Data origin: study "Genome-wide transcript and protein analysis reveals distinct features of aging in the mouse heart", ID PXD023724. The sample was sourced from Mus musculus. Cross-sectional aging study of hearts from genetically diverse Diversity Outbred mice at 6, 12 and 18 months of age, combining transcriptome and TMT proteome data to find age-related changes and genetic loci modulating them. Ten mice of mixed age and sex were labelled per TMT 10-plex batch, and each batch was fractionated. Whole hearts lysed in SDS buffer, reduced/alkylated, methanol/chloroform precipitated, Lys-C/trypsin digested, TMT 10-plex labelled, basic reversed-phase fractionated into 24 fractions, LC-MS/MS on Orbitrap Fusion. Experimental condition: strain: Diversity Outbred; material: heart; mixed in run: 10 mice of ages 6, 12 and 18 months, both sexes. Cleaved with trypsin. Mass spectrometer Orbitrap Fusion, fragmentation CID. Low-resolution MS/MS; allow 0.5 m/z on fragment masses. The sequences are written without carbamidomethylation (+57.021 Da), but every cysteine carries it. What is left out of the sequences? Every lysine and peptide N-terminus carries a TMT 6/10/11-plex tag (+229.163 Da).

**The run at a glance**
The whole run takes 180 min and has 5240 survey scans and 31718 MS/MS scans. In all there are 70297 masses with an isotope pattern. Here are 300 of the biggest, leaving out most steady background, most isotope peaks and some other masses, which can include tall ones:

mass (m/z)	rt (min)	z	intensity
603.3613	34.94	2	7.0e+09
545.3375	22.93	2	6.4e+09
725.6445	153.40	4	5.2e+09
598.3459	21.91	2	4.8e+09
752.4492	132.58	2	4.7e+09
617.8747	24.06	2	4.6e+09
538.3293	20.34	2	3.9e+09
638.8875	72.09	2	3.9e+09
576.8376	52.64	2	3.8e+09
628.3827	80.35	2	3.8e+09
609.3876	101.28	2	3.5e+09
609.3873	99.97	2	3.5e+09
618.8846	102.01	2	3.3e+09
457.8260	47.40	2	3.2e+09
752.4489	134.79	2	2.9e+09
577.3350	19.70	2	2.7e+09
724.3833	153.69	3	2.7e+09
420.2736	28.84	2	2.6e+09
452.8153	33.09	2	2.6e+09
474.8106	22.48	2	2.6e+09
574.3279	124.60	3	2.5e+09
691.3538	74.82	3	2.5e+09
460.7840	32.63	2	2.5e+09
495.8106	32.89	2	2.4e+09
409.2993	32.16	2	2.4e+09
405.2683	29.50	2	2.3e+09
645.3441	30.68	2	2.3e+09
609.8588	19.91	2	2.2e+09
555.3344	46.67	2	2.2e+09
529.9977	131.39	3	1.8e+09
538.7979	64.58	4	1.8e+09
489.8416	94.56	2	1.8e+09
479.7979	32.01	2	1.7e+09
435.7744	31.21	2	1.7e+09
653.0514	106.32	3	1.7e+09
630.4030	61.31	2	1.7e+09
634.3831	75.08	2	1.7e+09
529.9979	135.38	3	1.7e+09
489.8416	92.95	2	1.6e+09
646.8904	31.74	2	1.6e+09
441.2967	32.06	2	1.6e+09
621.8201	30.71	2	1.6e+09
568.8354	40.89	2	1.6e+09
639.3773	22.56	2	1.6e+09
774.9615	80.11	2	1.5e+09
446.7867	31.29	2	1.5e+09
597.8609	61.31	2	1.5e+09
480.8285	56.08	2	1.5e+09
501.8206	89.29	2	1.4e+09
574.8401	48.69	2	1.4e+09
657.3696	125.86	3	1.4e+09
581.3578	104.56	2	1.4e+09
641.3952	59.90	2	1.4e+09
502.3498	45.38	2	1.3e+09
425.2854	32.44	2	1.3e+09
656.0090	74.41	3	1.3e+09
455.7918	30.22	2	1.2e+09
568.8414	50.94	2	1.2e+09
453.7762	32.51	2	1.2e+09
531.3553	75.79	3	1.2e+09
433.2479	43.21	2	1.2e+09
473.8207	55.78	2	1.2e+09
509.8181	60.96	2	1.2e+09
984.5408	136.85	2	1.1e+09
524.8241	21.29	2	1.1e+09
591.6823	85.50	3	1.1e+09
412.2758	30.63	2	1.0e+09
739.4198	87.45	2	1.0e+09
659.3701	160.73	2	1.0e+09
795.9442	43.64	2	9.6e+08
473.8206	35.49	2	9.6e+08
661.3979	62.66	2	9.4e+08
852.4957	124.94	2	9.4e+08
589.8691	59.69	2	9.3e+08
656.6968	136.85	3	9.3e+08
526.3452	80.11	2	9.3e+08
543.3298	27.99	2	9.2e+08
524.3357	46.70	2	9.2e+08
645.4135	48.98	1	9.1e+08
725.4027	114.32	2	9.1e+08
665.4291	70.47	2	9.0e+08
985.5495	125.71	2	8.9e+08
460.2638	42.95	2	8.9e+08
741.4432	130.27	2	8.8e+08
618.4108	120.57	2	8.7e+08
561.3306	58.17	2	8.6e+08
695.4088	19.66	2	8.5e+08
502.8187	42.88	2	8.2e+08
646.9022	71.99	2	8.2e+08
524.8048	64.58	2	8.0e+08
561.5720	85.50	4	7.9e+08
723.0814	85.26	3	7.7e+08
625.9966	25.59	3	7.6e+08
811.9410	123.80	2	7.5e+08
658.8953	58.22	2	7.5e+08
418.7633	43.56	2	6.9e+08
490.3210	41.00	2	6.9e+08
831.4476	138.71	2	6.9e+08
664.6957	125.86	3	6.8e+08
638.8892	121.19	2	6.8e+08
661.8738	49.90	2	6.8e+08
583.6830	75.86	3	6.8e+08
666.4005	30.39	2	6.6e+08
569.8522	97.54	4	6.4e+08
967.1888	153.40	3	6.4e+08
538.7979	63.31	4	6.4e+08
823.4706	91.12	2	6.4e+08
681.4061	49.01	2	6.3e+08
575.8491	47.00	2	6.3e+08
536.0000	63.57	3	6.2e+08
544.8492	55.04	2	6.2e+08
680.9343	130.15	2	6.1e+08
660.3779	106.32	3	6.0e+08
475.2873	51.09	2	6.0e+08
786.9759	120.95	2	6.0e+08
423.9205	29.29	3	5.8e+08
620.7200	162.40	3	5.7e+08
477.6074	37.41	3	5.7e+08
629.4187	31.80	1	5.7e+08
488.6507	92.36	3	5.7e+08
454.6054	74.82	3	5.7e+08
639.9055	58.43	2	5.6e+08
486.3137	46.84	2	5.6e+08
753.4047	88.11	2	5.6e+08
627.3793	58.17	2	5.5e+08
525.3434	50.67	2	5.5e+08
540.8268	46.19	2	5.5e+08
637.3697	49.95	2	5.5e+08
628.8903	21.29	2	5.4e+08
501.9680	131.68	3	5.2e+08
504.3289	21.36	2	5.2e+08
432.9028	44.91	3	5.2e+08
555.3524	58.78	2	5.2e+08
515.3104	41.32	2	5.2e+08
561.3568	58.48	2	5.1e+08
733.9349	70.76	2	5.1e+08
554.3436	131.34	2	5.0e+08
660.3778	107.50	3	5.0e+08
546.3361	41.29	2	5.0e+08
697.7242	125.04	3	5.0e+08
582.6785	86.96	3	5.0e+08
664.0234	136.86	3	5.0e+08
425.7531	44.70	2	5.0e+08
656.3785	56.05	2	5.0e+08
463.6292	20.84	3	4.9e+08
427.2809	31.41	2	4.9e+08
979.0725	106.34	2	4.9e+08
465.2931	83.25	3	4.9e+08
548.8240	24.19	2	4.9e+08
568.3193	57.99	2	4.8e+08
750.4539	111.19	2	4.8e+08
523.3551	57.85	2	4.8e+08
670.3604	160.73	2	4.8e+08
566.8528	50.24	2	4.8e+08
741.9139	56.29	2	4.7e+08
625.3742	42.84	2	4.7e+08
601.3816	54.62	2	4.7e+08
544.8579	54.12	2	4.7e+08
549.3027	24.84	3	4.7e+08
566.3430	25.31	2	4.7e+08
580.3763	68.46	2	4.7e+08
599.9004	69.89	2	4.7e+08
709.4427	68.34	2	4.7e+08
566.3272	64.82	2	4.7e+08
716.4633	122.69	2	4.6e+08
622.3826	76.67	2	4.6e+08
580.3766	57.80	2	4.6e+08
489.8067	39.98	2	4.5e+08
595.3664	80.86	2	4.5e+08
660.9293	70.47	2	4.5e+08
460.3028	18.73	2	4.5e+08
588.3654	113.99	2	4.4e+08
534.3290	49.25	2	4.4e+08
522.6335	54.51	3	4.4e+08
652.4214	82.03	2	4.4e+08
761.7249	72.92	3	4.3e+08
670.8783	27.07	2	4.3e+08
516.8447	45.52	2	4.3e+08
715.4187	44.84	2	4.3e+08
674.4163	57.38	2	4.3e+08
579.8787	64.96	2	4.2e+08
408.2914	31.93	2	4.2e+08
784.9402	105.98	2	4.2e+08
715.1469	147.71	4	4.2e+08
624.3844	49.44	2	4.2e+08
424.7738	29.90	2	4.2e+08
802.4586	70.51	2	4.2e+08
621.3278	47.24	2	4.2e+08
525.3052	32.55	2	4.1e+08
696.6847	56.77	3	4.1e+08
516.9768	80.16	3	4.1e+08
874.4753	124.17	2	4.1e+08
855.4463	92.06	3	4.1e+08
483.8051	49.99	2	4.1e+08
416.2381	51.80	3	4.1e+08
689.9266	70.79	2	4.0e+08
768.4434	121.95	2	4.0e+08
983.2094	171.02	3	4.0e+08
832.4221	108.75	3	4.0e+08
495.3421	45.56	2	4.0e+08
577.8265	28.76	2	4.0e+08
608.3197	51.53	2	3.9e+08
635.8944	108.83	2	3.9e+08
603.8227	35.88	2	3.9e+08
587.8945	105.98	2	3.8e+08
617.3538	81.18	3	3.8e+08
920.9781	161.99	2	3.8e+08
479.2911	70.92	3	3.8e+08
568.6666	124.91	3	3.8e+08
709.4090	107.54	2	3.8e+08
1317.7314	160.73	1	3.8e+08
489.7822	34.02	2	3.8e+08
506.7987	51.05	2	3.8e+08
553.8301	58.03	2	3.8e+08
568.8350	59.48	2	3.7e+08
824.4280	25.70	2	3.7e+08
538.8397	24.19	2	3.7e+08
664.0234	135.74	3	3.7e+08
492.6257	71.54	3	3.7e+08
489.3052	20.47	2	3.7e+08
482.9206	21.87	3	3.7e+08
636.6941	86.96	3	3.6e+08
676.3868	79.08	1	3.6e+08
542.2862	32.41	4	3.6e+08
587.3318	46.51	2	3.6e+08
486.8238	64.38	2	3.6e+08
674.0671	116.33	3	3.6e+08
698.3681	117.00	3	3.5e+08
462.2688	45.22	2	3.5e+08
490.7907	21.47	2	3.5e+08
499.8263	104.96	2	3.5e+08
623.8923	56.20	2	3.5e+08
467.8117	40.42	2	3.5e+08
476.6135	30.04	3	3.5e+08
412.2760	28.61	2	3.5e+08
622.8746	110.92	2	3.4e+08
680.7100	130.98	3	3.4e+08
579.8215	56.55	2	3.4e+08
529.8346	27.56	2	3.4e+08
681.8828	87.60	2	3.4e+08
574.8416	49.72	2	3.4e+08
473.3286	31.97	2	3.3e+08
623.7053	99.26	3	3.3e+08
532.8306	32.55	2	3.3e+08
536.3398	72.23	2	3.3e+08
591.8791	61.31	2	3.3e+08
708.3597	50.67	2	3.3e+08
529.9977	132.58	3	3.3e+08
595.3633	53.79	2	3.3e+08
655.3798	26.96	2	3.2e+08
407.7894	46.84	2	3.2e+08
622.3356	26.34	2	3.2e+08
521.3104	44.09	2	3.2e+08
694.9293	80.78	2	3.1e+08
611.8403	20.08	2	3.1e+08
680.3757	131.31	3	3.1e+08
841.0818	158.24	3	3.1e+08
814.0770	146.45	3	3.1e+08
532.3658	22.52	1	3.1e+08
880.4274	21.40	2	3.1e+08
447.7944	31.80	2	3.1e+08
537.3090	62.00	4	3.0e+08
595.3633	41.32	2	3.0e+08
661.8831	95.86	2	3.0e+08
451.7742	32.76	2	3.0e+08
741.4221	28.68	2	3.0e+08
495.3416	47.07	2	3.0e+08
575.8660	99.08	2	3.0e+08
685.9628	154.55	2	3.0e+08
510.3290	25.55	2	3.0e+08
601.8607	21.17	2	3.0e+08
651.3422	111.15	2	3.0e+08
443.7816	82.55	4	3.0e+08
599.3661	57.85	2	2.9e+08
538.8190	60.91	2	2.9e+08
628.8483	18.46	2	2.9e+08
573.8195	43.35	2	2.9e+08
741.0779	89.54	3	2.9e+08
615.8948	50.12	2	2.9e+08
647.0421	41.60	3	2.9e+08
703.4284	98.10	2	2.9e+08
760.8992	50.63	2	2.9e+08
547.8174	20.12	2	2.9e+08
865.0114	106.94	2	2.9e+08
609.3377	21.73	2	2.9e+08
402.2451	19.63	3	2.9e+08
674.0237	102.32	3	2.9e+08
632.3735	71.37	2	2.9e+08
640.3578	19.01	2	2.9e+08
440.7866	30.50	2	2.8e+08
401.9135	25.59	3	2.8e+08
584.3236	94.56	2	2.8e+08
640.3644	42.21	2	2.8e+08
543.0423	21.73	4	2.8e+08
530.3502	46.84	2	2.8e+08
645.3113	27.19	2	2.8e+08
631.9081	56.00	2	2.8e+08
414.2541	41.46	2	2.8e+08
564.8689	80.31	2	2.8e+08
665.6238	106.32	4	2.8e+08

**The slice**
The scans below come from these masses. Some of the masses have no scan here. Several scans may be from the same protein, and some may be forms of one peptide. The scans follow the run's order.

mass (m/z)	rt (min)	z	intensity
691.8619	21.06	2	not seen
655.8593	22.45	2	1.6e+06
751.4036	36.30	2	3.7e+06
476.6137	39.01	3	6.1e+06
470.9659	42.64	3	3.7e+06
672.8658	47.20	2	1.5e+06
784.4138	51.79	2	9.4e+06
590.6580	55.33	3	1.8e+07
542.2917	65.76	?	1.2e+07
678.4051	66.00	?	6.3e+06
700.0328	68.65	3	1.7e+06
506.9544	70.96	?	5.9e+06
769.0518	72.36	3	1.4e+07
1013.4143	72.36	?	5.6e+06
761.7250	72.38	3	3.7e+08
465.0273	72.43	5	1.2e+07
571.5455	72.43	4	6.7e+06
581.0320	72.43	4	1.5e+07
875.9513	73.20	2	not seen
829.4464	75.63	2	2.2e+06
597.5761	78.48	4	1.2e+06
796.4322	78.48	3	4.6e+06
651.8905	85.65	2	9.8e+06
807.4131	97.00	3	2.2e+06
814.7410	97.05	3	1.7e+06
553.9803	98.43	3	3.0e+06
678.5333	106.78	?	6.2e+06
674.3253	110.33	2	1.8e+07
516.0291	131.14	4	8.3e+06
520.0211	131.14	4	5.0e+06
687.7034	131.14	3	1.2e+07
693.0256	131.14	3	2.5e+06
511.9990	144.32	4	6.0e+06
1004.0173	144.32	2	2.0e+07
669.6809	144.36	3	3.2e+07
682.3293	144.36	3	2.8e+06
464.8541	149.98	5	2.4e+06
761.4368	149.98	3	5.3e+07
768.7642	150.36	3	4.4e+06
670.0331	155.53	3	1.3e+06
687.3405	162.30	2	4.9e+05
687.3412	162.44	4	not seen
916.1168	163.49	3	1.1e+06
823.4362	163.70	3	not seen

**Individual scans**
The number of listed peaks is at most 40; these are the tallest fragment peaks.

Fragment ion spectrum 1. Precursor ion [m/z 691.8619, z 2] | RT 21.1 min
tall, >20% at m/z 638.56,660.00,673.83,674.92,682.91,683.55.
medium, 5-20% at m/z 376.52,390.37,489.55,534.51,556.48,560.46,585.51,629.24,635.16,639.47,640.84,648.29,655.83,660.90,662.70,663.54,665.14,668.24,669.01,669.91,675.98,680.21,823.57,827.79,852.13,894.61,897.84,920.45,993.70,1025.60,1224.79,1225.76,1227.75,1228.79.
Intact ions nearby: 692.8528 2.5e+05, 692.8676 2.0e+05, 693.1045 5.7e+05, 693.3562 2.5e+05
Interpreted peaks: {"y1": 376.52, "b1": 390.37, "b2": 489.55, "y3": 534.51, "b3": 560.46, "p-H2O^2": 682.91, "y5": 823.57, "y6": 894.61, "b6": 920.45, "y7": 993.70}
Peptide call: CVACEASK
Assignment confidence: very strong, 99%
Source protein: E3 SUMO-protein ligase RanBP2 (Ranbp2, Q9ERU9)

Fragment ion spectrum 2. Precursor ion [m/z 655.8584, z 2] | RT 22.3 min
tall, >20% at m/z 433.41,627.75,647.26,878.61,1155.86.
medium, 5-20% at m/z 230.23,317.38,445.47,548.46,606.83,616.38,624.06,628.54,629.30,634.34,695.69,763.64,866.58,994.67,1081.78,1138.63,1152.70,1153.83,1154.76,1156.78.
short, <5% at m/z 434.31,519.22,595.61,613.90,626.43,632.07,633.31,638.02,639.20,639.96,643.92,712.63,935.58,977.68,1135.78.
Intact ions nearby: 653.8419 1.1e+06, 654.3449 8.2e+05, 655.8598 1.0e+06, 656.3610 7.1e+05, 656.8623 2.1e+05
Interpreted peaks: {"b1": 317.38, "y2": 433.41, "y2 isotope": 434.31, "b2": 445.47, "y3": 548.46, "b4": 616.38, "p-H2O^2": 647.26, "b5": 763.64, "y6": 866.58, "b6": 878.61, "b7": 935.58, "y7-NH3": 977.68, "y7": 994.67}
Peptide call: SQGNFDGK
Assignment confidence: very strong, 99%
Source protein: FUN14 domain-containing protein 2 (Fundc2, Q9D6K8)

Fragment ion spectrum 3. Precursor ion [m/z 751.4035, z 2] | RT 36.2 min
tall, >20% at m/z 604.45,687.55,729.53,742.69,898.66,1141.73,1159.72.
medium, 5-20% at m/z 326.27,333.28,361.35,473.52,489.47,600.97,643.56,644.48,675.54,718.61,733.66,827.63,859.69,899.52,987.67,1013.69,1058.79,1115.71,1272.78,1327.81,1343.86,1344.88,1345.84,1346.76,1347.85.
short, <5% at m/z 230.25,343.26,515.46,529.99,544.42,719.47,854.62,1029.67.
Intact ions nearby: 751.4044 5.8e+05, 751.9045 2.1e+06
Interpreted peaks: {"y3-NH3": 326.27, "a1": 333.28, "y3": 343.26, "b1": 361.35, "b2": 489.47, "y5": 515.46, "b3": 604.45, "y6": 643.56, "b4": 675.54, "a5": 718.61, "b5-NH3": 729.53, "p-H2O^2": 742.69, "y8": 827.63, "b6": 859.69, "y9": 898.66, "y9 isotope": 899.52, "b7": 987.67, "y10": 1013.69, "b8": 1058.79, "y11": 1141.73, "b9": 1159.72, "b11": 1327.81}
Peptide call: MQDAAIQATPAR
Assignment confidence: very strong, 99%
Source protein: Cordon-bleu protein-like 1 (Cobll1, Q3UMF0)

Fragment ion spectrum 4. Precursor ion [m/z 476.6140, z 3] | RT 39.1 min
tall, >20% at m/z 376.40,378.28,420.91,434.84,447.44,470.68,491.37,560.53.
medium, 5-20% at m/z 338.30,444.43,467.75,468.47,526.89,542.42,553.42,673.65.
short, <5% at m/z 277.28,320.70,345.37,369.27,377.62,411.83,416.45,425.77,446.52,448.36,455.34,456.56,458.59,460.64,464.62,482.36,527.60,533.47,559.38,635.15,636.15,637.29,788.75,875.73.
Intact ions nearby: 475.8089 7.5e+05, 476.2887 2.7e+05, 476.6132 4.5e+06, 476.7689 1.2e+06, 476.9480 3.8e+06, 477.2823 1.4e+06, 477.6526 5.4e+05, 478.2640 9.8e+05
Interpreted peaks: {"b3^2": 277.28, "b4^2": 320.70, "y7^3": 338.30, "b1": 345.37, "b5-H2O^2": 369.27, "y1": 376.40, "b5^2": 378.28, "b6^2": 434.84, "y2": 447.44, "y2 isotope": 448.36, "p-H2O^3": 470.68, "b7-H2O^2": 482.36, "b7^2": 491.37, "b8^2": 526.89, "b3": 553.42, "y3": 560.53, "y4": 673.65, "y5": 788.75, "y6": 875.73}
Peptide call: DAHSN[Deamidated]LLAK
Assignment confidence: very strong, 99%
Source protein: Protein NipSnap homolog 2 (Nipsnap2, O55126)

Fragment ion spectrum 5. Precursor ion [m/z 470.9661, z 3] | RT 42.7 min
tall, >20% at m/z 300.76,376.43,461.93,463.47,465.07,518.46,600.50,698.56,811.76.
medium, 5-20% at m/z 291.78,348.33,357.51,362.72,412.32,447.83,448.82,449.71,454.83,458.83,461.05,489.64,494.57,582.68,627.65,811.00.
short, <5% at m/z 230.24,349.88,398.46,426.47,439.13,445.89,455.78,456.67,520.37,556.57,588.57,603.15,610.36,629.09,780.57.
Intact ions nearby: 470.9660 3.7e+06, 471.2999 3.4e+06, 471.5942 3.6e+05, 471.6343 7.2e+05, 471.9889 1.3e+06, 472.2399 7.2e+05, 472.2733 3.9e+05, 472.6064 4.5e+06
Interpreted peaks: {"y3^2": 300.76, "b6^2": 349.88, "y4^2": 357.51, "y1": 376.43, "y7-H2O^2": 447.83, "y2": 463.47, "p-H2O^3": 465.07, "b9^2": 518.46, "b4": 556.57, "y3": 600.50, "b5": 627.65, "b6": 698.56, "b7": 811.76}
Peptide call: VAVGAALHSK
Assignment confidence: very strong, 99%
Source protein: Protein transport protein Sec31B (Sec31b, Q3TZ89)

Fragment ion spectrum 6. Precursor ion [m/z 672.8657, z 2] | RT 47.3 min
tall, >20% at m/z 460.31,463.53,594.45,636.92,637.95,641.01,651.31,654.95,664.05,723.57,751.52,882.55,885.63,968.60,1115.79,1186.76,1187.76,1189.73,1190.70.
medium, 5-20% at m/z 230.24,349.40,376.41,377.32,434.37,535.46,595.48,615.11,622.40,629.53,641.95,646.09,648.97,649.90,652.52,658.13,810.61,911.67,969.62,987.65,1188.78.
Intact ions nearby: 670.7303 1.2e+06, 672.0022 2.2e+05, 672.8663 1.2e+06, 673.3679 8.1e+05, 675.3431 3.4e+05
Interpreted peaks: {"a1": 349.40, "y1": 376.41, "b1": 377.32, "b2": 434.37, "y2": 463.53, "b3": 535.46, "y3": 594.45, "y3 isotope": 595.48, "b4": 622.40, "p-H2O^2": 664.05, "y4": 723.57, "b5": 751.52, "y5": 810.61, "b6": 882.55, "y6": 911.67, "y7": 968.60, "b7": 969.62}
Peptide call: FGTSEMSK
Assignment confidence: very strong, 99%
Source protein: E3 SUMO-protein ligase RanBP2 (Ranbp2, Q9ERU9)

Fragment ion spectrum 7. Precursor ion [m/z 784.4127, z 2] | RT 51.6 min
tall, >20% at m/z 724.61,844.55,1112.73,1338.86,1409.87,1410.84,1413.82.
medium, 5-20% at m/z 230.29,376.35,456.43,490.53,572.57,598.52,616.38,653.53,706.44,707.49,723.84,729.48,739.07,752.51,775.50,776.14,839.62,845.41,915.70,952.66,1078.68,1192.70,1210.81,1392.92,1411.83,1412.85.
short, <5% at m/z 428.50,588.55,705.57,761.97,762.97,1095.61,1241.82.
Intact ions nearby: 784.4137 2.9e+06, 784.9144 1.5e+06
Interpreted peaks: {"y1": 376.35, "a2": 428.50, "b2": 456.43, "y2": 490.53, "a3": 588.55, "b3-H2O": 598.52, "b3": 616.38, "y3": 653.53, "y4-NH3": 707.49, "y4": 724.61, "b4": 729.48, "p-H2O^2": 775.50, "y5": 839.62, "b5": 844.55, "b5 isotope": 845.41, "b6": 915.70, "y6": 952.66, "b7": 1078.68, "y7-NH3": 1095.61, "y7": 1112.73, "b8": 1192.70, "y8": 1241.82}
Peptide call: PECLDAYNK
Assignment confidence: very strong, 99%
Source protein: Protein NipSnap homolog 2 (Nipsnap2, O55126)

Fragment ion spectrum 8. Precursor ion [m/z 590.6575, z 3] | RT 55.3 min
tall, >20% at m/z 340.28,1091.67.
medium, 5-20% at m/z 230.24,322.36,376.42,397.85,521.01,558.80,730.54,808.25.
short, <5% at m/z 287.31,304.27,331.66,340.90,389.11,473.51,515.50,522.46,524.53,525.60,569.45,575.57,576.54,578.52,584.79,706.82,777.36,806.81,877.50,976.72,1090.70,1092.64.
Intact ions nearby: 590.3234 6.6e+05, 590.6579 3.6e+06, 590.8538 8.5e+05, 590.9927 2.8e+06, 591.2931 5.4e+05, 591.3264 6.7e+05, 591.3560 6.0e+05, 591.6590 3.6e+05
Interpreted peaks: {"y3^2": 340.28, "y1": 376.42, "y4^2": 397.85, "y6^2": 521.01, "y9^2": 706.82, "b4": 730.54, "b6": 976.72, "b7": 1091.67, "b7 isotope": 1092.64}
Peptide call: ENQEFVN[Deamidated]FRK
Assignment confidence: very strong, 98%
Source protein: Protein NipSnap homolog 2 (Nipsnap2, O55126)

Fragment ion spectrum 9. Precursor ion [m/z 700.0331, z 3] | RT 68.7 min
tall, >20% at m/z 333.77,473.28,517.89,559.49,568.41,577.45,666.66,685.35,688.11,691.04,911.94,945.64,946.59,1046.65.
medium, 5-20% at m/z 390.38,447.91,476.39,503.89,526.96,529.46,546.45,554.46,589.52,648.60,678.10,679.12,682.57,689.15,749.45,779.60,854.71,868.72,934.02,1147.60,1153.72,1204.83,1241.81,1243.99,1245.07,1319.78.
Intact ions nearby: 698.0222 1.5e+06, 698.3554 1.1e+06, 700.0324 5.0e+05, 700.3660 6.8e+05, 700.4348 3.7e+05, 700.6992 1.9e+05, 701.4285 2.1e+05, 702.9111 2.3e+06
Interpreted peaks: {"b5^2": 390.38, "b6^2": 447.91, "y8^2": 473.28, "b7^2": 476.39, "b8^2": 526.96, "b3": 529.46, "b9-H2O^2": 568.41, "b9^2": 577.45, "y5": 589.52, "b4-H2O": 648.60, "b4 or b11-H2O^2": 666.66, "y6": 749.45, "b5": 779.60, "b14-H2O^2": 868.72, "b15^2": 934.02, "y8": 945.64, "y8 isotope": 946.59, "y9": 1046.65, "y10": 1147.60, "b9": 1153.72, "y11": 1204.83, "y12": 1319.78}
Peptide call: LVSHLDGTTPVCEDIGR
Assignment confidence: very strong, 99%
Source protein: Cytochrome b-c1 complex subunit 1, mitochondrial (Uqcrc1, Q9CZ13)

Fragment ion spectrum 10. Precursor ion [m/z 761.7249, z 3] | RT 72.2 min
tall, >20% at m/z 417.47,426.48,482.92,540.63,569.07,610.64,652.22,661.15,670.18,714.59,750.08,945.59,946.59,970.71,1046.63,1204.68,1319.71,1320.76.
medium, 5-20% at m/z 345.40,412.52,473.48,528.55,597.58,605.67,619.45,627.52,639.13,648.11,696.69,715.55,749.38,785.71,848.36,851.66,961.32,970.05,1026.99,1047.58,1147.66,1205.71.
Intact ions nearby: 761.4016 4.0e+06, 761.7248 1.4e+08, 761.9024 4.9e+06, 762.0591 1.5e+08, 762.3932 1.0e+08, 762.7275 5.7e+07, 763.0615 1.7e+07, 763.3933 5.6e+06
Relative to scan 9, this peptide measures about 185.08 Da heavier. The peaks in common include scan 9's y6, y8, y8^2, y9, y10, y11 and y12. Shifted by that mass, divided by the ion's charge: scan 9's b3 to 714.59 (b5 here), b5^2 to 482.92 (b7^2 here), b6^2 to 540.63 (b8^2 here), b7^2 to 569.07 (b9^2 here), b8^2 to 619.45 (b10^2 here).
Interpreted peaks: {"y3": 345.40, "b6^2": 426.48, "y8^2": 473.48, "b7^2": 482.92, "b3": 528.55, "b8^2": 540.63, "b9^2": 569.07, "b10-H2O^2": 610.64, "b10^2": 619.45, "b4": 627.52, "b11^2": 670.18, "b5": 714.59, "b5 isotope": 715.55, "y6": 749.38, "y14^2": 785.71, "b6": 851.66, "y8": 945.59, "y8 isotope": 946.59, "b16-H2O^2": 961.32, "b16^2": 970.05, "y18^2": 970.71, "b17^2": 1026.99, "y9": 1046.63, "y9 isotope": 1047.58, "y10": 1147.66, "y11": 1204.68, "y11 isotope": 1205.71, "y12": 1319.71, "y12 isotope": 1320.76}
Peptide call: NALVSHLDGTTPVCEDIGR
Assignment confidence: very strong, 99%
Source protein: Cytochrome b-c1 complex subunit 1, mitochondrial (Uqcrc1, Q9CZ13)

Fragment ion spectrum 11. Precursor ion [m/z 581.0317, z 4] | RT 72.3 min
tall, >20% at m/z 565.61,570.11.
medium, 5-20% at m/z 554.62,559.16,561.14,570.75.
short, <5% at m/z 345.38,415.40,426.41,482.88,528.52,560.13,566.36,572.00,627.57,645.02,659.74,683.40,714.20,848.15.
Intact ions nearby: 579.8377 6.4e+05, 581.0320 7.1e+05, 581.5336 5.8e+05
Interpreted peaks: {"b2": 415.40, "b8^2": 559.16, "y15^3 or y10-H2O^2": 565.61, "b4": 627.57}
Peptide call: NALVSHLDGTTPVCEDIGR plus a calcium ion in place of two protons (+37.947 Da), site not determined
Assignment confidence: strong, 90%
Source protein: Cytochrome b-c1 complex subunit 1, mitochondrial (Uqcrc1, Q9CZ13)

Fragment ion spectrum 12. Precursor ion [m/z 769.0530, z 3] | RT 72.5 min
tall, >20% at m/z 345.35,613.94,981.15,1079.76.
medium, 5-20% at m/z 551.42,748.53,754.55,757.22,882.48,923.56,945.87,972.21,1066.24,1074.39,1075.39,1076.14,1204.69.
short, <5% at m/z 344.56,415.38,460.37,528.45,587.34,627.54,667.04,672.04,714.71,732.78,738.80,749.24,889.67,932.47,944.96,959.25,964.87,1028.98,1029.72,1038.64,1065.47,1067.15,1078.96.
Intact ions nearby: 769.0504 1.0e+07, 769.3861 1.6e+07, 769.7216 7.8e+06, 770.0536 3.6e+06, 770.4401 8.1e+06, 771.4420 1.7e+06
Relative to scan 10, this peptide measures about 21.98 Da heavier. Shared peaks include scan 10's b3, b4, b5, y3, y6 and y11. Moved by the same mass, divided by the ion's charge: scan 10's b8^2 to 551.42, b16^2 to 981.15.
Interpreted peaks: {"y3": 345.35, "b2": 415.38, "y4": 460.37, "b3": 528.45, "b8^2": 551.42, "b4": 627.54, "b5": 714.71, "y6": 749.24, "y16^2": 889.67, "b15^2": 923.56, "y17^2 or y8": 945.87, "b7": 964.87, "b16-H2O^2": 972.21, "b16^2": 981.15, "b18^2": 1066.24, "y11": 1204.69}
Peptide call: NALVSHLDGTTPVCEDIGR with a sodium ion in place of a proton (+21.982 Da) (unlocalised)
Assignment confidence: strong, 90%
Source protein: Cytochrome b-c1 complex subunit 1, mitochondrial (Uqcrc1, Q9CZ13)

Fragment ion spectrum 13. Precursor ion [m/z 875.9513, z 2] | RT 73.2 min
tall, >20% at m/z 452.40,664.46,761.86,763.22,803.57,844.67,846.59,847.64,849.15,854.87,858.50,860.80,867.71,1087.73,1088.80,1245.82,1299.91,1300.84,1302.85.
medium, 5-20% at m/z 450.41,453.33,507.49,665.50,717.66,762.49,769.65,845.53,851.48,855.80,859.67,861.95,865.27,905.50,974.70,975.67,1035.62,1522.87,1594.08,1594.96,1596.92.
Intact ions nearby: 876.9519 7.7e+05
Interpreted peaks: {"b2": 450.41, "y3": 452.40, "y3 isotope": 453.33, "b3": 507.49, "y5": 664.46, "b5": 717.66, "b6": 846.59, "b6 isotope": 847.64, "y7": 905.50, "b7": 974.70, "b8": 1087.73, "b10": 1299.91}
Peptide call: GYGPIEQLPDYNR
Assignment confidence: very strong, 99%
Source protein: Cytochrome b-c1 complex subunit 1, mitochondrial (Uqcrc1, Q9CZ13)

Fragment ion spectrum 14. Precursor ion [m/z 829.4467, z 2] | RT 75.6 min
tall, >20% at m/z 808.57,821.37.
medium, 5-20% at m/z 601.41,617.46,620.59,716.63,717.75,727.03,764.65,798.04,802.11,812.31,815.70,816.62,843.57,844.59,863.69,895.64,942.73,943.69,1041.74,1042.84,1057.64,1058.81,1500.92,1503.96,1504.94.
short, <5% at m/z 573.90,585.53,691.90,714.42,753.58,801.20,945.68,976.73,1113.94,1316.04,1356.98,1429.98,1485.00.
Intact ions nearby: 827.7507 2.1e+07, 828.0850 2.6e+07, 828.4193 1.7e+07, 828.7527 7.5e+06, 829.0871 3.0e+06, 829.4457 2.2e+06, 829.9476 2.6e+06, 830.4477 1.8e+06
Interpreted peaks: {"b3": 601.41, "y4": 617.46, "b4": 714.42, "y5": 716.63, "p-NH3^2": 821.37, "b5": 843.57, "b6": 942.73, "b7": 1041.74, "y8": 1057.64}
Peptide call: NQELEVVWQQR
Assignment confidence: very strong, 99%
Source protein: Dynactin subunit 1 (Dctn1, Q3T9V8)

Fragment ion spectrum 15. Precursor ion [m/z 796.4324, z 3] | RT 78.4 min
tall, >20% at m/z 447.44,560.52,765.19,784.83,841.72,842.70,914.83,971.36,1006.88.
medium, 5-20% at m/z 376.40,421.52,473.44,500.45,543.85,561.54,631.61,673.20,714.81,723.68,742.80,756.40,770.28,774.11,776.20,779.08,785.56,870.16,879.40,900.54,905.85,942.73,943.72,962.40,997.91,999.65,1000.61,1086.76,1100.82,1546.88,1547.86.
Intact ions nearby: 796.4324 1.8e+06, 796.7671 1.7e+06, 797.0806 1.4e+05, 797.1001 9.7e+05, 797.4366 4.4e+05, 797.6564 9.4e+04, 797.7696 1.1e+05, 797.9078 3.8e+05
Interpreted peaks: {"y1": 376.40, "y6^2": 421.52, "y2": 447.44, "b3": 473.44, "b8^2": 500.45, "b9^2": 543.85, "y3": 560.52, "y3 isotope": 561.54, "y4": 631.61, "b12^2": 673.20, "b13^2": 723.68, "b14-H2O^2": 765.19, "b14^2": 774.11, "y6": 841.72, "y6 isotope": 842.70, "b16-H2O^2": 870.16, "b16^2": 879.40, "b7": 900.54, "y16-H2O^2 or b17-H2O^2": 905.85, "y16^2 or b17^2": 914.83, "y7": 942.73, "y7 isotope": 943.72, "b18-H2O^2": 962.40, "b18^2": 971.36, "b19-H2O^2": 997.91, "b8": 999.65, "b8 isotope": 1000.61, "b19^2": 1006.88, "b9": 1086.76, "y9": 1100.82, "b14": 1546.88, "b14 isotope": 1547.86}
Peptide call: N[Deamidated]GASPNEVSSNGTTPLAIAK
Assignment confidence: strong, 85%
Could also be: NGASPN[Deamidated]EVSSNGTTPLAIAK (very weak, 5%)
The doubt is over which residue is modified.
Source protein: Ankyrin-1 (Ank1, Q02357)

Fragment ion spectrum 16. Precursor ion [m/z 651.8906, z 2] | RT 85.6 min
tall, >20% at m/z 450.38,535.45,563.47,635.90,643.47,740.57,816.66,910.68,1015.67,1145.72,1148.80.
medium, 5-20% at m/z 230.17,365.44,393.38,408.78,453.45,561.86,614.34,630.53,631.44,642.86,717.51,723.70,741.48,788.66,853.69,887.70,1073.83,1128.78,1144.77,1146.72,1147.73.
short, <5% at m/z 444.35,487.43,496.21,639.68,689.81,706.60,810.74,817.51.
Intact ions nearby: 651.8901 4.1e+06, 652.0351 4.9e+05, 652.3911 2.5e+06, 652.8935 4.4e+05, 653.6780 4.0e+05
Interpreted peaks: {"a1": 365.44, "b1": 393.38, "b2": 450.38, "y4": 487.43, "a3": 535.45, "b3": 563.47, "y6": 643.47, "b5": 717.51, "y7": 740.57, "y7 isotope": 741.48, "b6": 816.66, "b6 isotope": 817.51, "y8": 853.69, "b7": 887.70, "y9": 910.68, "b8": 1015.67, "b9": 1128.78}
Peptide call: YGLPGVAQLR
Assignment confidence: very strong, 99%
Source protein: Endonuclease G, mitochondrial (Endog, O08600)

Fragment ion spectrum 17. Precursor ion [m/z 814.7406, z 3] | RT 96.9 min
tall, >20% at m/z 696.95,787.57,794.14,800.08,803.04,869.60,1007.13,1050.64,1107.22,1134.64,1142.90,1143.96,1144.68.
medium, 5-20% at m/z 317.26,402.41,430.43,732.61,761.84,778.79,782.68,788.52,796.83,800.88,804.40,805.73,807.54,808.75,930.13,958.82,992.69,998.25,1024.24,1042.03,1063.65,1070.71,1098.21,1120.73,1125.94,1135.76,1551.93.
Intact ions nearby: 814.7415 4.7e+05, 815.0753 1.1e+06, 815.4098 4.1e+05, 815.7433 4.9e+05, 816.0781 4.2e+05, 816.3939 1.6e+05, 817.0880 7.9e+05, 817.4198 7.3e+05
Interpreted peaks: nothing assigned
Peptide call: not identified

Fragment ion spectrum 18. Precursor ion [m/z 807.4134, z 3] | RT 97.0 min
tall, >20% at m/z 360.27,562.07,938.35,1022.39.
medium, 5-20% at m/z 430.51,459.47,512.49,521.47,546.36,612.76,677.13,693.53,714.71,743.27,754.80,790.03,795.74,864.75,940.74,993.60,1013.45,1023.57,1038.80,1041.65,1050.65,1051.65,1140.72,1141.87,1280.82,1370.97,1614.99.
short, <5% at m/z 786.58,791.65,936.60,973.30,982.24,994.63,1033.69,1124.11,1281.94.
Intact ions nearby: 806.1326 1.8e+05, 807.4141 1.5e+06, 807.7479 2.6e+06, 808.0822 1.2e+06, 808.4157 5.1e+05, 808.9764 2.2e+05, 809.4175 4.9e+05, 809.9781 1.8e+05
Interpreted peaks: {"y3": 360.27, "b2": 430.51, "y4": 459.47, "b9^2": 521.47, "y5": 546.36, "b11-H2O^2": 612.76, "b12-H2O^2": 677.13, "y6": 693.53, "b13^2": 714.71, "b14^2": 743.27, "b6": 754.80, "b16^2": 864.75, "y8": 936.60, "b17^2": 938.35, "b8": 940.74, "y9": 993.60, "y9 isotope": 994.63, "b19-H2O^2": 1022.39, "y10-NH3": 1033.69, "b9": 1041.65, "y10": 1050.65, "y10 isotope": 1051.65, "b10": 1140.72, "b10 isotope": 1141.87, "y12": 1280.82, "y12 isotope": 1281.94, "b12": 1370.97}
Peptide call: SLPGGLDATVTEGGENFSVGQR
Assignment confidence: very strong, 99%
Source protein: ATP-binding cassette sub-family C member 9 (Abcc9, P70170)

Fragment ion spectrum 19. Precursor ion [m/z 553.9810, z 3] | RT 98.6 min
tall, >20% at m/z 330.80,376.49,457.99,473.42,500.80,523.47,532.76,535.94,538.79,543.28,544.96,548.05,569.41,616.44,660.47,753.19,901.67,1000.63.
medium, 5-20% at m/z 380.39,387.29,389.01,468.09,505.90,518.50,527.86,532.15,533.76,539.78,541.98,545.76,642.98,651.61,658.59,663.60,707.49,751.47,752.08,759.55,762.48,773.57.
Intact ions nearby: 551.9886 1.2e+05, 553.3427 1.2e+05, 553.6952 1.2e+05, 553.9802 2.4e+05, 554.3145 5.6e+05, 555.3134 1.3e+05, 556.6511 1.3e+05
Interpreted peaks: {"y3^2 or b3^2": 330.80, "y1": 376.49, "y4^2": 380.39, "b4^2": 387.29, "b6^2 or y6^2": 500.80, "y2": 523.47, "p-H2O^3": 548.05, "b7^2": 569.41, "b8^2": 642.98, "y8^2": 658.59, "y3": 660.47, "y4": 759.55, "b4": 773.57, "b5": 901.67, "b6 or y6": 1000.63}
Peptide call: DWELQVHFK
Assignment confidence: very strong, 99%
Source protein: VIP36-like protein (Lman2l, P59481)

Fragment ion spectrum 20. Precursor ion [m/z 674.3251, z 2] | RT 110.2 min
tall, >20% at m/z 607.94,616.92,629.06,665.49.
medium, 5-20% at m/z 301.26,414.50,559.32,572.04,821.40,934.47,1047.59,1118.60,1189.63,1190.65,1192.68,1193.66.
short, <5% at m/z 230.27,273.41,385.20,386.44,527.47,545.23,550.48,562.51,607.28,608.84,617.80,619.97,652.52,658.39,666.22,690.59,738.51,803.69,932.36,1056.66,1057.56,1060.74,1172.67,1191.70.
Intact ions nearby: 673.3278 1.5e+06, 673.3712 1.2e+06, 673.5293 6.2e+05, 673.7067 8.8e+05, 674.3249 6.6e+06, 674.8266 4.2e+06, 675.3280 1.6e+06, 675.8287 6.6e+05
Interpreted peaks: {"a1": 273.41, "b1": 301.26, "y4": 385.20, "b2": 414.50, "b3": 527.47, "y5": 545.23, "y6": 658.39, "p-H2O^2": 665.49, "b4": 690.59, "b5": 803.69, "y7": 821.40, "y8": 934.47, "y9": 1047.59, "b9": 1192.68}
Peptide call: ALLYLCGGDD with a sodium ion in place of a proton (+21.982 Da) (unlocalised)
Assignment confidence: strong, 90%
Source protein: Annexin A2 (Anxa2, P07356)

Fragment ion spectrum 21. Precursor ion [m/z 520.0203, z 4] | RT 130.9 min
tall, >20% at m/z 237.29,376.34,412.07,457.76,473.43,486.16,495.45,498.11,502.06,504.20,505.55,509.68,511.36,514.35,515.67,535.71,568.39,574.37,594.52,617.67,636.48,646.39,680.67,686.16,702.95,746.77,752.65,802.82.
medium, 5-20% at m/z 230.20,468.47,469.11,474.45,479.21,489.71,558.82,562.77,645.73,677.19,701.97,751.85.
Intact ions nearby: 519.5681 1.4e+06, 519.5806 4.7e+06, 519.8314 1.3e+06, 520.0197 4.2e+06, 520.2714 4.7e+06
Interpreted peaks: {"y1": 376.34, "b7-H2O^2": 468.47, "y9^3": 479.21, "y7^2": 562.77, "b4-H2O": 568.39, "y3": 594.52, "b9^2": 617.67, "y8^2": 636.48, "b10^2": 686.16, "y10^2": 746.77}
Peptide call: NNGAGYFLEHLAFK + a calcium ion in place of two protons (+37.947 Da) (site open)
Assignment confidence: strong, 90%
Source protein: Cytochrome b-c1 complex subunit 1, mitochondrial (Uqcrc1, Q9CZ13)

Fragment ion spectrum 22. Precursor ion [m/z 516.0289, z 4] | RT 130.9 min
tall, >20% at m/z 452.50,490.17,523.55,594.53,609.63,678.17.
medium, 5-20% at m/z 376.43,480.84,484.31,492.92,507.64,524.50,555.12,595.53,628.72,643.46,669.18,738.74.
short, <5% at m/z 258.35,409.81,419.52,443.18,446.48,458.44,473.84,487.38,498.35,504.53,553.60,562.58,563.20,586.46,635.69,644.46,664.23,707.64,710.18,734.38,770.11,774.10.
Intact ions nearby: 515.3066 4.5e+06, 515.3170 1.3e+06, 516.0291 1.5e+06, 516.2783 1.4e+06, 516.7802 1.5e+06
Relative to scan 21, the neutral mass is about 15.97 Da lighter. Recurring here: that scan's y1 and y3. Shifted by that mass, divided by the ion's charge: scan 21's b9^2 to 609.63, b10^2 to 678.17, y7^2 to 555.12, y8^2 to 628.72, y10^2 to 738.74.
Interpreted peaks: {"y1": 376.43, "b2": 458.44, "a3": 487.38, "y2": 523.55, "y2 isotope": 524.50, "y7^2": 555.12, "b4": 586.46, "y3": 594.53, "y3 isotope": 595.53, "b9^2": 609.63, "y8^2": 628.72, "b5": 643.46, "b5 isotope": 644.46, "b10^2": 678.17, "y4": 707.64, "y9^2": 710.18, "y10^2": 738.74, "b12^2": 770.11}
Peptide call: NNGAGYFLEHLAFK plus a sodium ion in place of a proton (+21.982 Da), site not determined
Assignment confidence: strong, 90%
Source protein: Cytochrome b-c1 complex subunit 1, mitochondrial (Uqcrc1, Q9CZ13)

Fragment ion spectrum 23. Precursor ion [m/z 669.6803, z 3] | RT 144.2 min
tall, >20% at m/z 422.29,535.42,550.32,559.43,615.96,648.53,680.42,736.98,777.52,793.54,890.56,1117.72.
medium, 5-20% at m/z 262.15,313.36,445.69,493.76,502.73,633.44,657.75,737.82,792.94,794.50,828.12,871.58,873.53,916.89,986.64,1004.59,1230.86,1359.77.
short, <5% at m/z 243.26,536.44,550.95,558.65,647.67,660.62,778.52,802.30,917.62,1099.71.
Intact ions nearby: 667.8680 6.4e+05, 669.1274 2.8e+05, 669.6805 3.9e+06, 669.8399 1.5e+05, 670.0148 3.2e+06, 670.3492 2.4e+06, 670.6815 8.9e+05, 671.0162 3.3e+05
Interpreted peaks: {"y2": 262.15, "y3": 422.29, "y4": 535.42, "y4 isotope": 536.44, "b9-H2O^2": 550.32, "b4": 558.65, "b9^2": 559.43, "b10^2": 615.96, "y5": 648.53, "b11^2": 680.42, "b12^2": 736.98, "y6": 777.52, "y6 isotope": 778.52, "b13^2": 793.54, "b14^2 or y7-NH3": 873.53, "y7": 890.56, "b7": 917.62, "y8-NH3 or b8-H2O": 986.64, "b8": 1004.59, "b9-H2O": 1099.71, "b9": 1117.72, "b10": 1230.86, "b11": 1359.77}
Peptide call: GLGTDEDSLIEIICSR
Assignment confidence: very strong, 99%
Source protein: Annexin A2 (Anxa2, P07356)

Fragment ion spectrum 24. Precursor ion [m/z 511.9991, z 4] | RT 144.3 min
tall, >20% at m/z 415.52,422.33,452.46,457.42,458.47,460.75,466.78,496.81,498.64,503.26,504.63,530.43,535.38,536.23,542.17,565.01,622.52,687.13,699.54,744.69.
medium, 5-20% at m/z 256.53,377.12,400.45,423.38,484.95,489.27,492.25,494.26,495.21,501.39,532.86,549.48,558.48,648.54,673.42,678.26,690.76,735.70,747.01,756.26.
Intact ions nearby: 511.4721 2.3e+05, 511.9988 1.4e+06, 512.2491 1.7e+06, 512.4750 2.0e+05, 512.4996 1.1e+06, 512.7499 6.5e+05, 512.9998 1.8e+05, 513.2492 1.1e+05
Against scan 23, the neutral mass is about 37.95 Da heavier. Shared peaks include scan 23's b4, y3, y4 and y5. Shifted by that mass, divided by the ion's charge: scan 23's b11^2 to 699.54, b12^2 to 756.26.
Interpreted peaks: {"b2": 400.45, "y3": 422.33, "y3 isotope": 423.38, "b3": 457.42, "y4": 535.38, "b4": 558.48, "y10^2": 622.52, "y5": 648.54, "b5": 673.42, "y11^2": 687.13, "b11^2": 699.54, "y12^2": 744.69, "b12^2": 756.26}
Peptide call: GLGTDEDSLIEIICSR plus a calcium ion in place of two protons (+37.947 Da), site not determined
Assignment confidence: strong, 90%
Source protein: Annexin A2 (Anxa2, P07356)

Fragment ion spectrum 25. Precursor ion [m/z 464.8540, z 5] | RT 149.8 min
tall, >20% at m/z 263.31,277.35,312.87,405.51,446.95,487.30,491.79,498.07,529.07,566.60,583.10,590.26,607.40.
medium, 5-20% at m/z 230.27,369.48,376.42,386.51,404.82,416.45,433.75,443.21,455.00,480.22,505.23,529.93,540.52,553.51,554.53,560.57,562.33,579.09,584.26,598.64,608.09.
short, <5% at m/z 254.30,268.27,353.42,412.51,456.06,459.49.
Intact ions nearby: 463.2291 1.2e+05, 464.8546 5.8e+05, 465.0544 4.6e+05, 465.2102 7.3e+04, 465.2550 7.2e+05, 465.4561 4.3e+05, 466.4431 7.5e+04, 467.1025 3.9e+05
Interpreted peaks: nothing assigned
Peptide call: not identified

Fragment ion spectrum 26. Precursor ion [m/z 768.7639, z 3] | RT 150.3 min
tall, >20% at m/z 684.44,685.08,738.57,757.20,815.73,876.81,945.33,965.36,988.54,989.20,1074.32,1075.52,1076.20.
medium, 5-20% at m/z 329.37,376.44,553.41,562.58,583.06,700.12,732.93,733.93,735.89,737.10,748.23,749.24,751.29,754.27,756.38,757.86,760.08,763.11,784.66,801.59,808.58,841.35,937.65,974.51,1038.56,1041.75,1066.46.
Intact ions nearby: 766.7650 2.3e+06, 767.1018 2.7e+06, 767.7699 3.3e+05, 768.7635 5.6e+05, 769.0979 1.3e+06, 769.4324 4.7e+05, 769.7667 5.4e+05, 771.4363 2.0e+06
Interpreted peaks: nothing assigned
Peptide call: no reliable match

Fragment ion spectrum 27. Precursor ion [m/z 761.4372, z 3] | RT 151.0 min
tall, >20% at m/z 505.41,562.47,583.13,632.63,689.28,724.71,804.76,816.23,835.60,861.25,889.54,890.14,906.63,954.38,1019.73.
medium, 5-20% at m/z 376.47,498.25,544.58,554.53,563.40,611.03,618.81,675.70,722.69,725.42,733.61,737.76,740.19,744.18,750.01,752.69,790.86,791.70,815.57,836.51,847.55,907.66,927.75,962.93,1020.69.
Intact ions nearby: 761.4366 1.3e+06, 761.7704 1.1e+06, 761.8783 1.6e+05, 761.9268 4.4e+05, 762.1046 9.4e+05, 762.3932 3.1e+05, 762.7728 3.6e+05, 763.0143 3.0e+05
Interpreted peaks: {"y1": 376.47, "b8^2": 498.25, "y2": 505.41, "y3-H2O": 544.58, "b9^2": 554.53, "y3": 562.47, "y3 isotope": 563.40, "b10^2": 583.13, "b11^2": 632.63, "y4": 675.70, "b12^2": 689.28, "b13^2": 724.71, "b14^2": 804.76, "y5": 835.60, "y5 isotope": 836.51, "b15^2": 861.25, "b16^2 or y6-NH3": 889.54, "y6": 906.63, "y6 isotope": 907.66, "b17^2": 954.38, "y7": 1019.73, "y7 isotope": 1020.69}
Peptide call: VSHALAEGLGVIACIGEK
Assignment confidence: very strong, 99%
Source protein: Triosephosphate isomerase (Tpi1, P17751)

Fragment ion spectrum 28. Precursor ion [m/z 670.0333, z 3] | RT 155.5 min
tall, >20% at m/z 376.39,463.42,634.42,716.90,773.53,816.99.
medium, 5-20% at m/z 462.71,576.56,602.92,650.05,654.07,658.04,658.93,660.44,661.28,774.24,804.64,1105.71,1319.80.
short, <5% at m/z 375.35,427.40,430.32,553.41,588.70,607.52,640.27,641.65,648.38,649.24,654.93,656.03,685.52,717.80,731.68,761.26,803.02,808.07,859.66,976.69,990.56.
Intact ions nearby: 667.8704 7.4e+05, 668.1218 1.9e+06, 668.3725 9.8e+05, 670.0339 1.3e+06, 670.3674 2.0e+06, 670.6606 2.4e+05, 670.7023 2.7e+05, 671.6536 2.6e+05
Interpreted peaks: {"y1": 376.39, "y2": 463.42, "b7^2": 553.41, "y3": 576.56, "b8^2": 602.92, "b9^2": 660.44, "b10^2": 716.90, "b4": 731.68, "b11^2": 773.53, "y5": 804.64, "b12-H2O^2": 808.07, "b12^2": 816.99, "b5": 859.66, "b6": 990.56, "b7": 1105.71, "b9": 1319.80}
Peptide call: SLDWQMDVDLLSK
Assignment confidence: very strong, 99%
Source protein: 26S proteasome non-ATPase regulatory subunit 6 (Psmd6, Q99JI4)

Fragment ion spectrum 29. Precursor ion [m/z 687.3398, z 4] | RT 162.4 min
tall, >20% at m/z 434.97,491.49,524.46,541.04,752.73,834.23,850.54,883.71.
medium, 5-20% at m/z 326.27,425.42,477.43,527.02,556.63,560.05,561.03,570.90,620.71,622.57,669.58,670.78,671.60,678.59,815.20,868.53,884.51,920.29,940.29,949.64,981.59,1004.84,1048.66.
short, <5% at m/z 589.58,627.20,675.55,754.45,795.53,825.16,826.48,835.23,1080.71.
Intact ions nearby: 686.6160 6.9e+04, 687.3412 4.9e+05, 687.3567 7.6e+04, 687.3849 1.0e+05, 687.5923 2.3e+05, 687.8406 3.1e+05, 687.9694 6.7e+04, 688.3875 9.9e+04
Interpreted peaks: nothing assigned
Peptide call: unknown

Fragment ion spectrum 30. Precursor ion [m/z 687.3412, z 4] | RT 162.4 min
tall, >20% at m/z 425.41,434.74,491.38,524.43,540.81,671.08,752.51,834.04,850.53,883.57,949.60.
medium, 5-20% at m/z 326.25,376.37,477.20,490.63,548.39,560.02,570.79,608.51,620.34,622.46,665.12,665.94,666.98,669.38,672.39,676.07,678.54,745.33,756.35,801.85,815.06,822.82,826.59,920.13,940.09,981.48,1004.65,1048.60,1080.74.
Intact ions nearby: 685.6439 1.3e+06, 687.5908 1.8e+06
Interpreted peaks: nothing assigned
Peptide call: unidentified

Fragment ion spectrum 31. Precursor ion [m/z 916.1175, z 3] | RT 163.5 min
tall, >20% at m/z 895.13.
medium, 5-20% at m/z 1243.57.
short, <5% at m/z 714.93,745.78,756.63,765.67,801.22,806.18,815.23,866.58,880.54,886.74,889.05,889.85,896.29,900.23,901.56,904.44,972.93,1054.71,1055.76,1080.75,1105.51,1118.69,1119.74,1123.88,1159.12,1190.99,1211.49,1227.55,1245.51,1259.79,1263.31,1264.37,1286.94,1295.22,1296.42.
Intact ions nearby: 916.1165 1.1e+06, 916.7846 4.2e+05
Interpreted peaks: {"b10^2": 765.67, "b11^2": 815.23, "y9": 1118.69, "y9 isotope": 1119.74, "b18^2": 1243.57}
Peptide call: HGWEELVYYTVPLIQEM[Oxidation]ESR, carrying a sodium ion in place of a proton (+21.982 Da) at an undetermined site
Assignment confidence: very weak, 30%
Could also be: another sequence or form (moderate, 70%)
Source protein: Protein NipSnap homolog 2 (Nipsnap2, O55126), if the peptide is right

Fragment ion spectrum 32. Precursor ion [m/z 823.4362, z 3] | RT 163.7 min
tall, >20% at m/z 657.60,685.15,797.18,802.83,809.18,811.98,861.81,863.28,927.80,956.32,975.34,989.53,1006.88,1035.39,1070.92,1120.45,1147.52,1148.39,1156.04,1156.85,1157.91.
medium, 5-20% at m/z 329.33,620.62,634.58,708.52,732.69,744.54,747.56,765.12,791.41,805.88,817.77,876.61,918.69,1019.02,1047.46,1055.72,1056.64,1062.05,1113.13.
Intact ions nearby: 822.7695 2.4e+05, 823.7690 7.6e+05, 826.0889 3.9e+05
Interpreted peaks: nothing assigned
Peptide call: not identified

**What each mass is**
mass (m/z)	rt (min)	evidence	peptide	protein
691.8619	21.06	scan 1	CVACEASK	Ranbp2
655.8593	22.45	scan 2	SQGNFDGK	Fundc2
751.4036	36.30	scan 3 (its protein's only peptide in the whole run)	MQDAAIQATPAR	Cobll1 (rests on one peptide)
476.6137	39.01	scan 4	DAHSN[Deamidated]LLAK	Nipsnap2
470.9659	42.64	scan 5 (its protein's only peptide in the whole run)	VAVGAALHSK	Sec31b (rests on one peptide)
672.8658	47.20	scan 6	FGTSEMSK	Ranbp2
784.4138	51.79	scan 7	PECLDAYNK	Nipsnap2
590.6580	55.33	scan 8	ENQEFVN[Deamidated]FRK	Nipsnap2
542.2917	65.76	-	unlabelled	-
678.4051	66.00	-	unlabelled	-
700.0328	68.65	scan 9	LVSHLDGTTPVCEDIGR	Uqcrc1
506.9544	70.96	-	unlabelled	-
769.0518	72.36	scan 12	NALVSHLDGTTPVCEDIGR + a sodium ion in place of a proton (+21.982 Da) (site open)	Uqcrc1
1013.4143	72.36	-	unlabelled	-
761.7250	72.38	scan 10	NALVSHLDGTTPVCEDIGR	Uqcrc1
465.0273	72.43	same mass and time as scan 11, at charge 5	NALVSHLDGTTPVCEDIGR, carrying a calcium ion in place of two protons (+37.947 Da) at an undetermined site	Uqcrc1
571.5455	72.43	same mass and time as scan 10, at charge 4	NALVSHLDGTTPVCEDIGR	Uqcrc1
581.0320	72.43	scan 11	NALVSHLDGTTPVCEDIGR plus a calcium ion in place of two protons (+37.947 Da), site not determined	Uqcrc1
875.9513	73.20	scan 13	GYGPIEQLPDYNR	Uqcrc1
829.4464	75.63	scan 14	NQELEVVWQQR	Dctn1
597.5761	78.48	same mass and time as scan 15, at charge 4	N[Deamidated]GASPNEVSSNGTTPLAIAK (site uncertain)	Ank1
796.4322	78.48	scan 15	N[Deamidated]GASPNEVSSNGTTPLAIAK (site uncertain)	Ank1
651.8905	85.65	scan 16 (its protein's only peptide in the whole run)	YGLPGVAQLR	Endog (rests on one peptide)
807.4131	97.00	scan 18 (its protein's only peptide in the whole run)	SLPGGLDATVTEGGENFSVGQR	Abcc9 (rests on one peptide)
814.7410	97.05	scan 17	unlabelled	-
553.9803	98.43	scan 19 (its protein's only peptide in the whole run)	DWELQVHFK	Lman2l (rests on one peptide)
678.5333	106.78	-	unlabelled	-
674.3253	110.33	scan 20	ALLYLCGGDD with a sodium ion in place of a proton (+21.982 Da); the site is not settled	Anxa2
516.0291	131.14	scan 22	NNGAGYFLEHLAFK + a sodium ion in place of a proton (+21.982 Da) (site open)	Uqcrc1
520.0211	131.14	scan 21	NNGAGYFLEHLAFK and a calcium ion in place of two protons (+37.947 Da), position not fixed by the fragments	Uqcrc1
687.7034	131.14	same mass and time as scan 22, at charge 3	NNGAGYFLEHLAFK and a sodium ion in place of a proton (+21.982 Da), position not fixed by the fragments	Uqcrc1
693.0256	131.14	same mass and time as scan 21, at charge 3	NNGAGYFLEHLAFK and a calcium ion in place of two protons (+37.947 Da), position not fixed by the fragments	Uqcrc1
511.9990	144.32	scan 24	GLGTDEDSLIEIICSR plus a calcium ion in place of two protons (+37.947 Da), site not determined	Anxa2
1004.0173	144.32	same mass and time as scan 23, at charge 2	GLGTDEDSLIEIICSR	Anxa2
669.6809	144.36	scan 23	GLGTDEDSLIEIICSR	Anxa2
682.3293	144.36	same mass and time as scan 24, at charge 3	GLGTDEDSLIEIICSR plus a calcium ion in place of two protons (+37.947 Da), site not determined	Anxa2
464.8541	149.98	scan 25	unlabelled	-
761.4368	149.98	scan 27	VSHALAEGLGVIACIGEK	Tpi1
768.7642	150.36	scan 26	unlabelled	-
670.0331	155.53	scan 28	SLDWQMDVDLLSK	Psmd6
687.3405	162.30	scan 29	unlabelled	-
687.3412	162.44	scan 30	unlabelled	-
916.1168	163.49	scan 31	HGWEELVYYTVPLIQEM[Oxidation]ESR, carrying a sodium ion in place of a proton (+21.982 Da) at an undetermined site (only a guess)	Nipsnap2, if the peptide is right
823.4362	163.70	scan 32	unlabelled	-

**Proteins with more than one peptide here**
- Scans 1 and 6: 2 peptides of E3 SUMO-protein ligase RanBP2 (Ranbp2, Q9ERU9). These scans cover residues 1538-1545 and 1637-1644 of its 3053 residues.
- Scans 4, 7 and 8: 3 peptides of Protein NipSnap homolog 2 (Nipsnap2, O55126). These scans cover residues 54-62, 78-86 and 141-150 of its 281 residues. Scan 31 may belong here too.
- Scans 9, 10, 11, 12, 13, 21 and 22: 4 peptides of Cytochrome b-c1 complex subunit 1, mitochondrial (Uqcrc1, Q9CZ13). These scans cover residues 86-99, 397-415 and 458-470 of its 480 residues.
- Scans 20, 23 and 24: 2 peptides of Annexin A2 (Anxa2, P07356). These scans cover residues 120-135 and 330-339 of its 339 residues.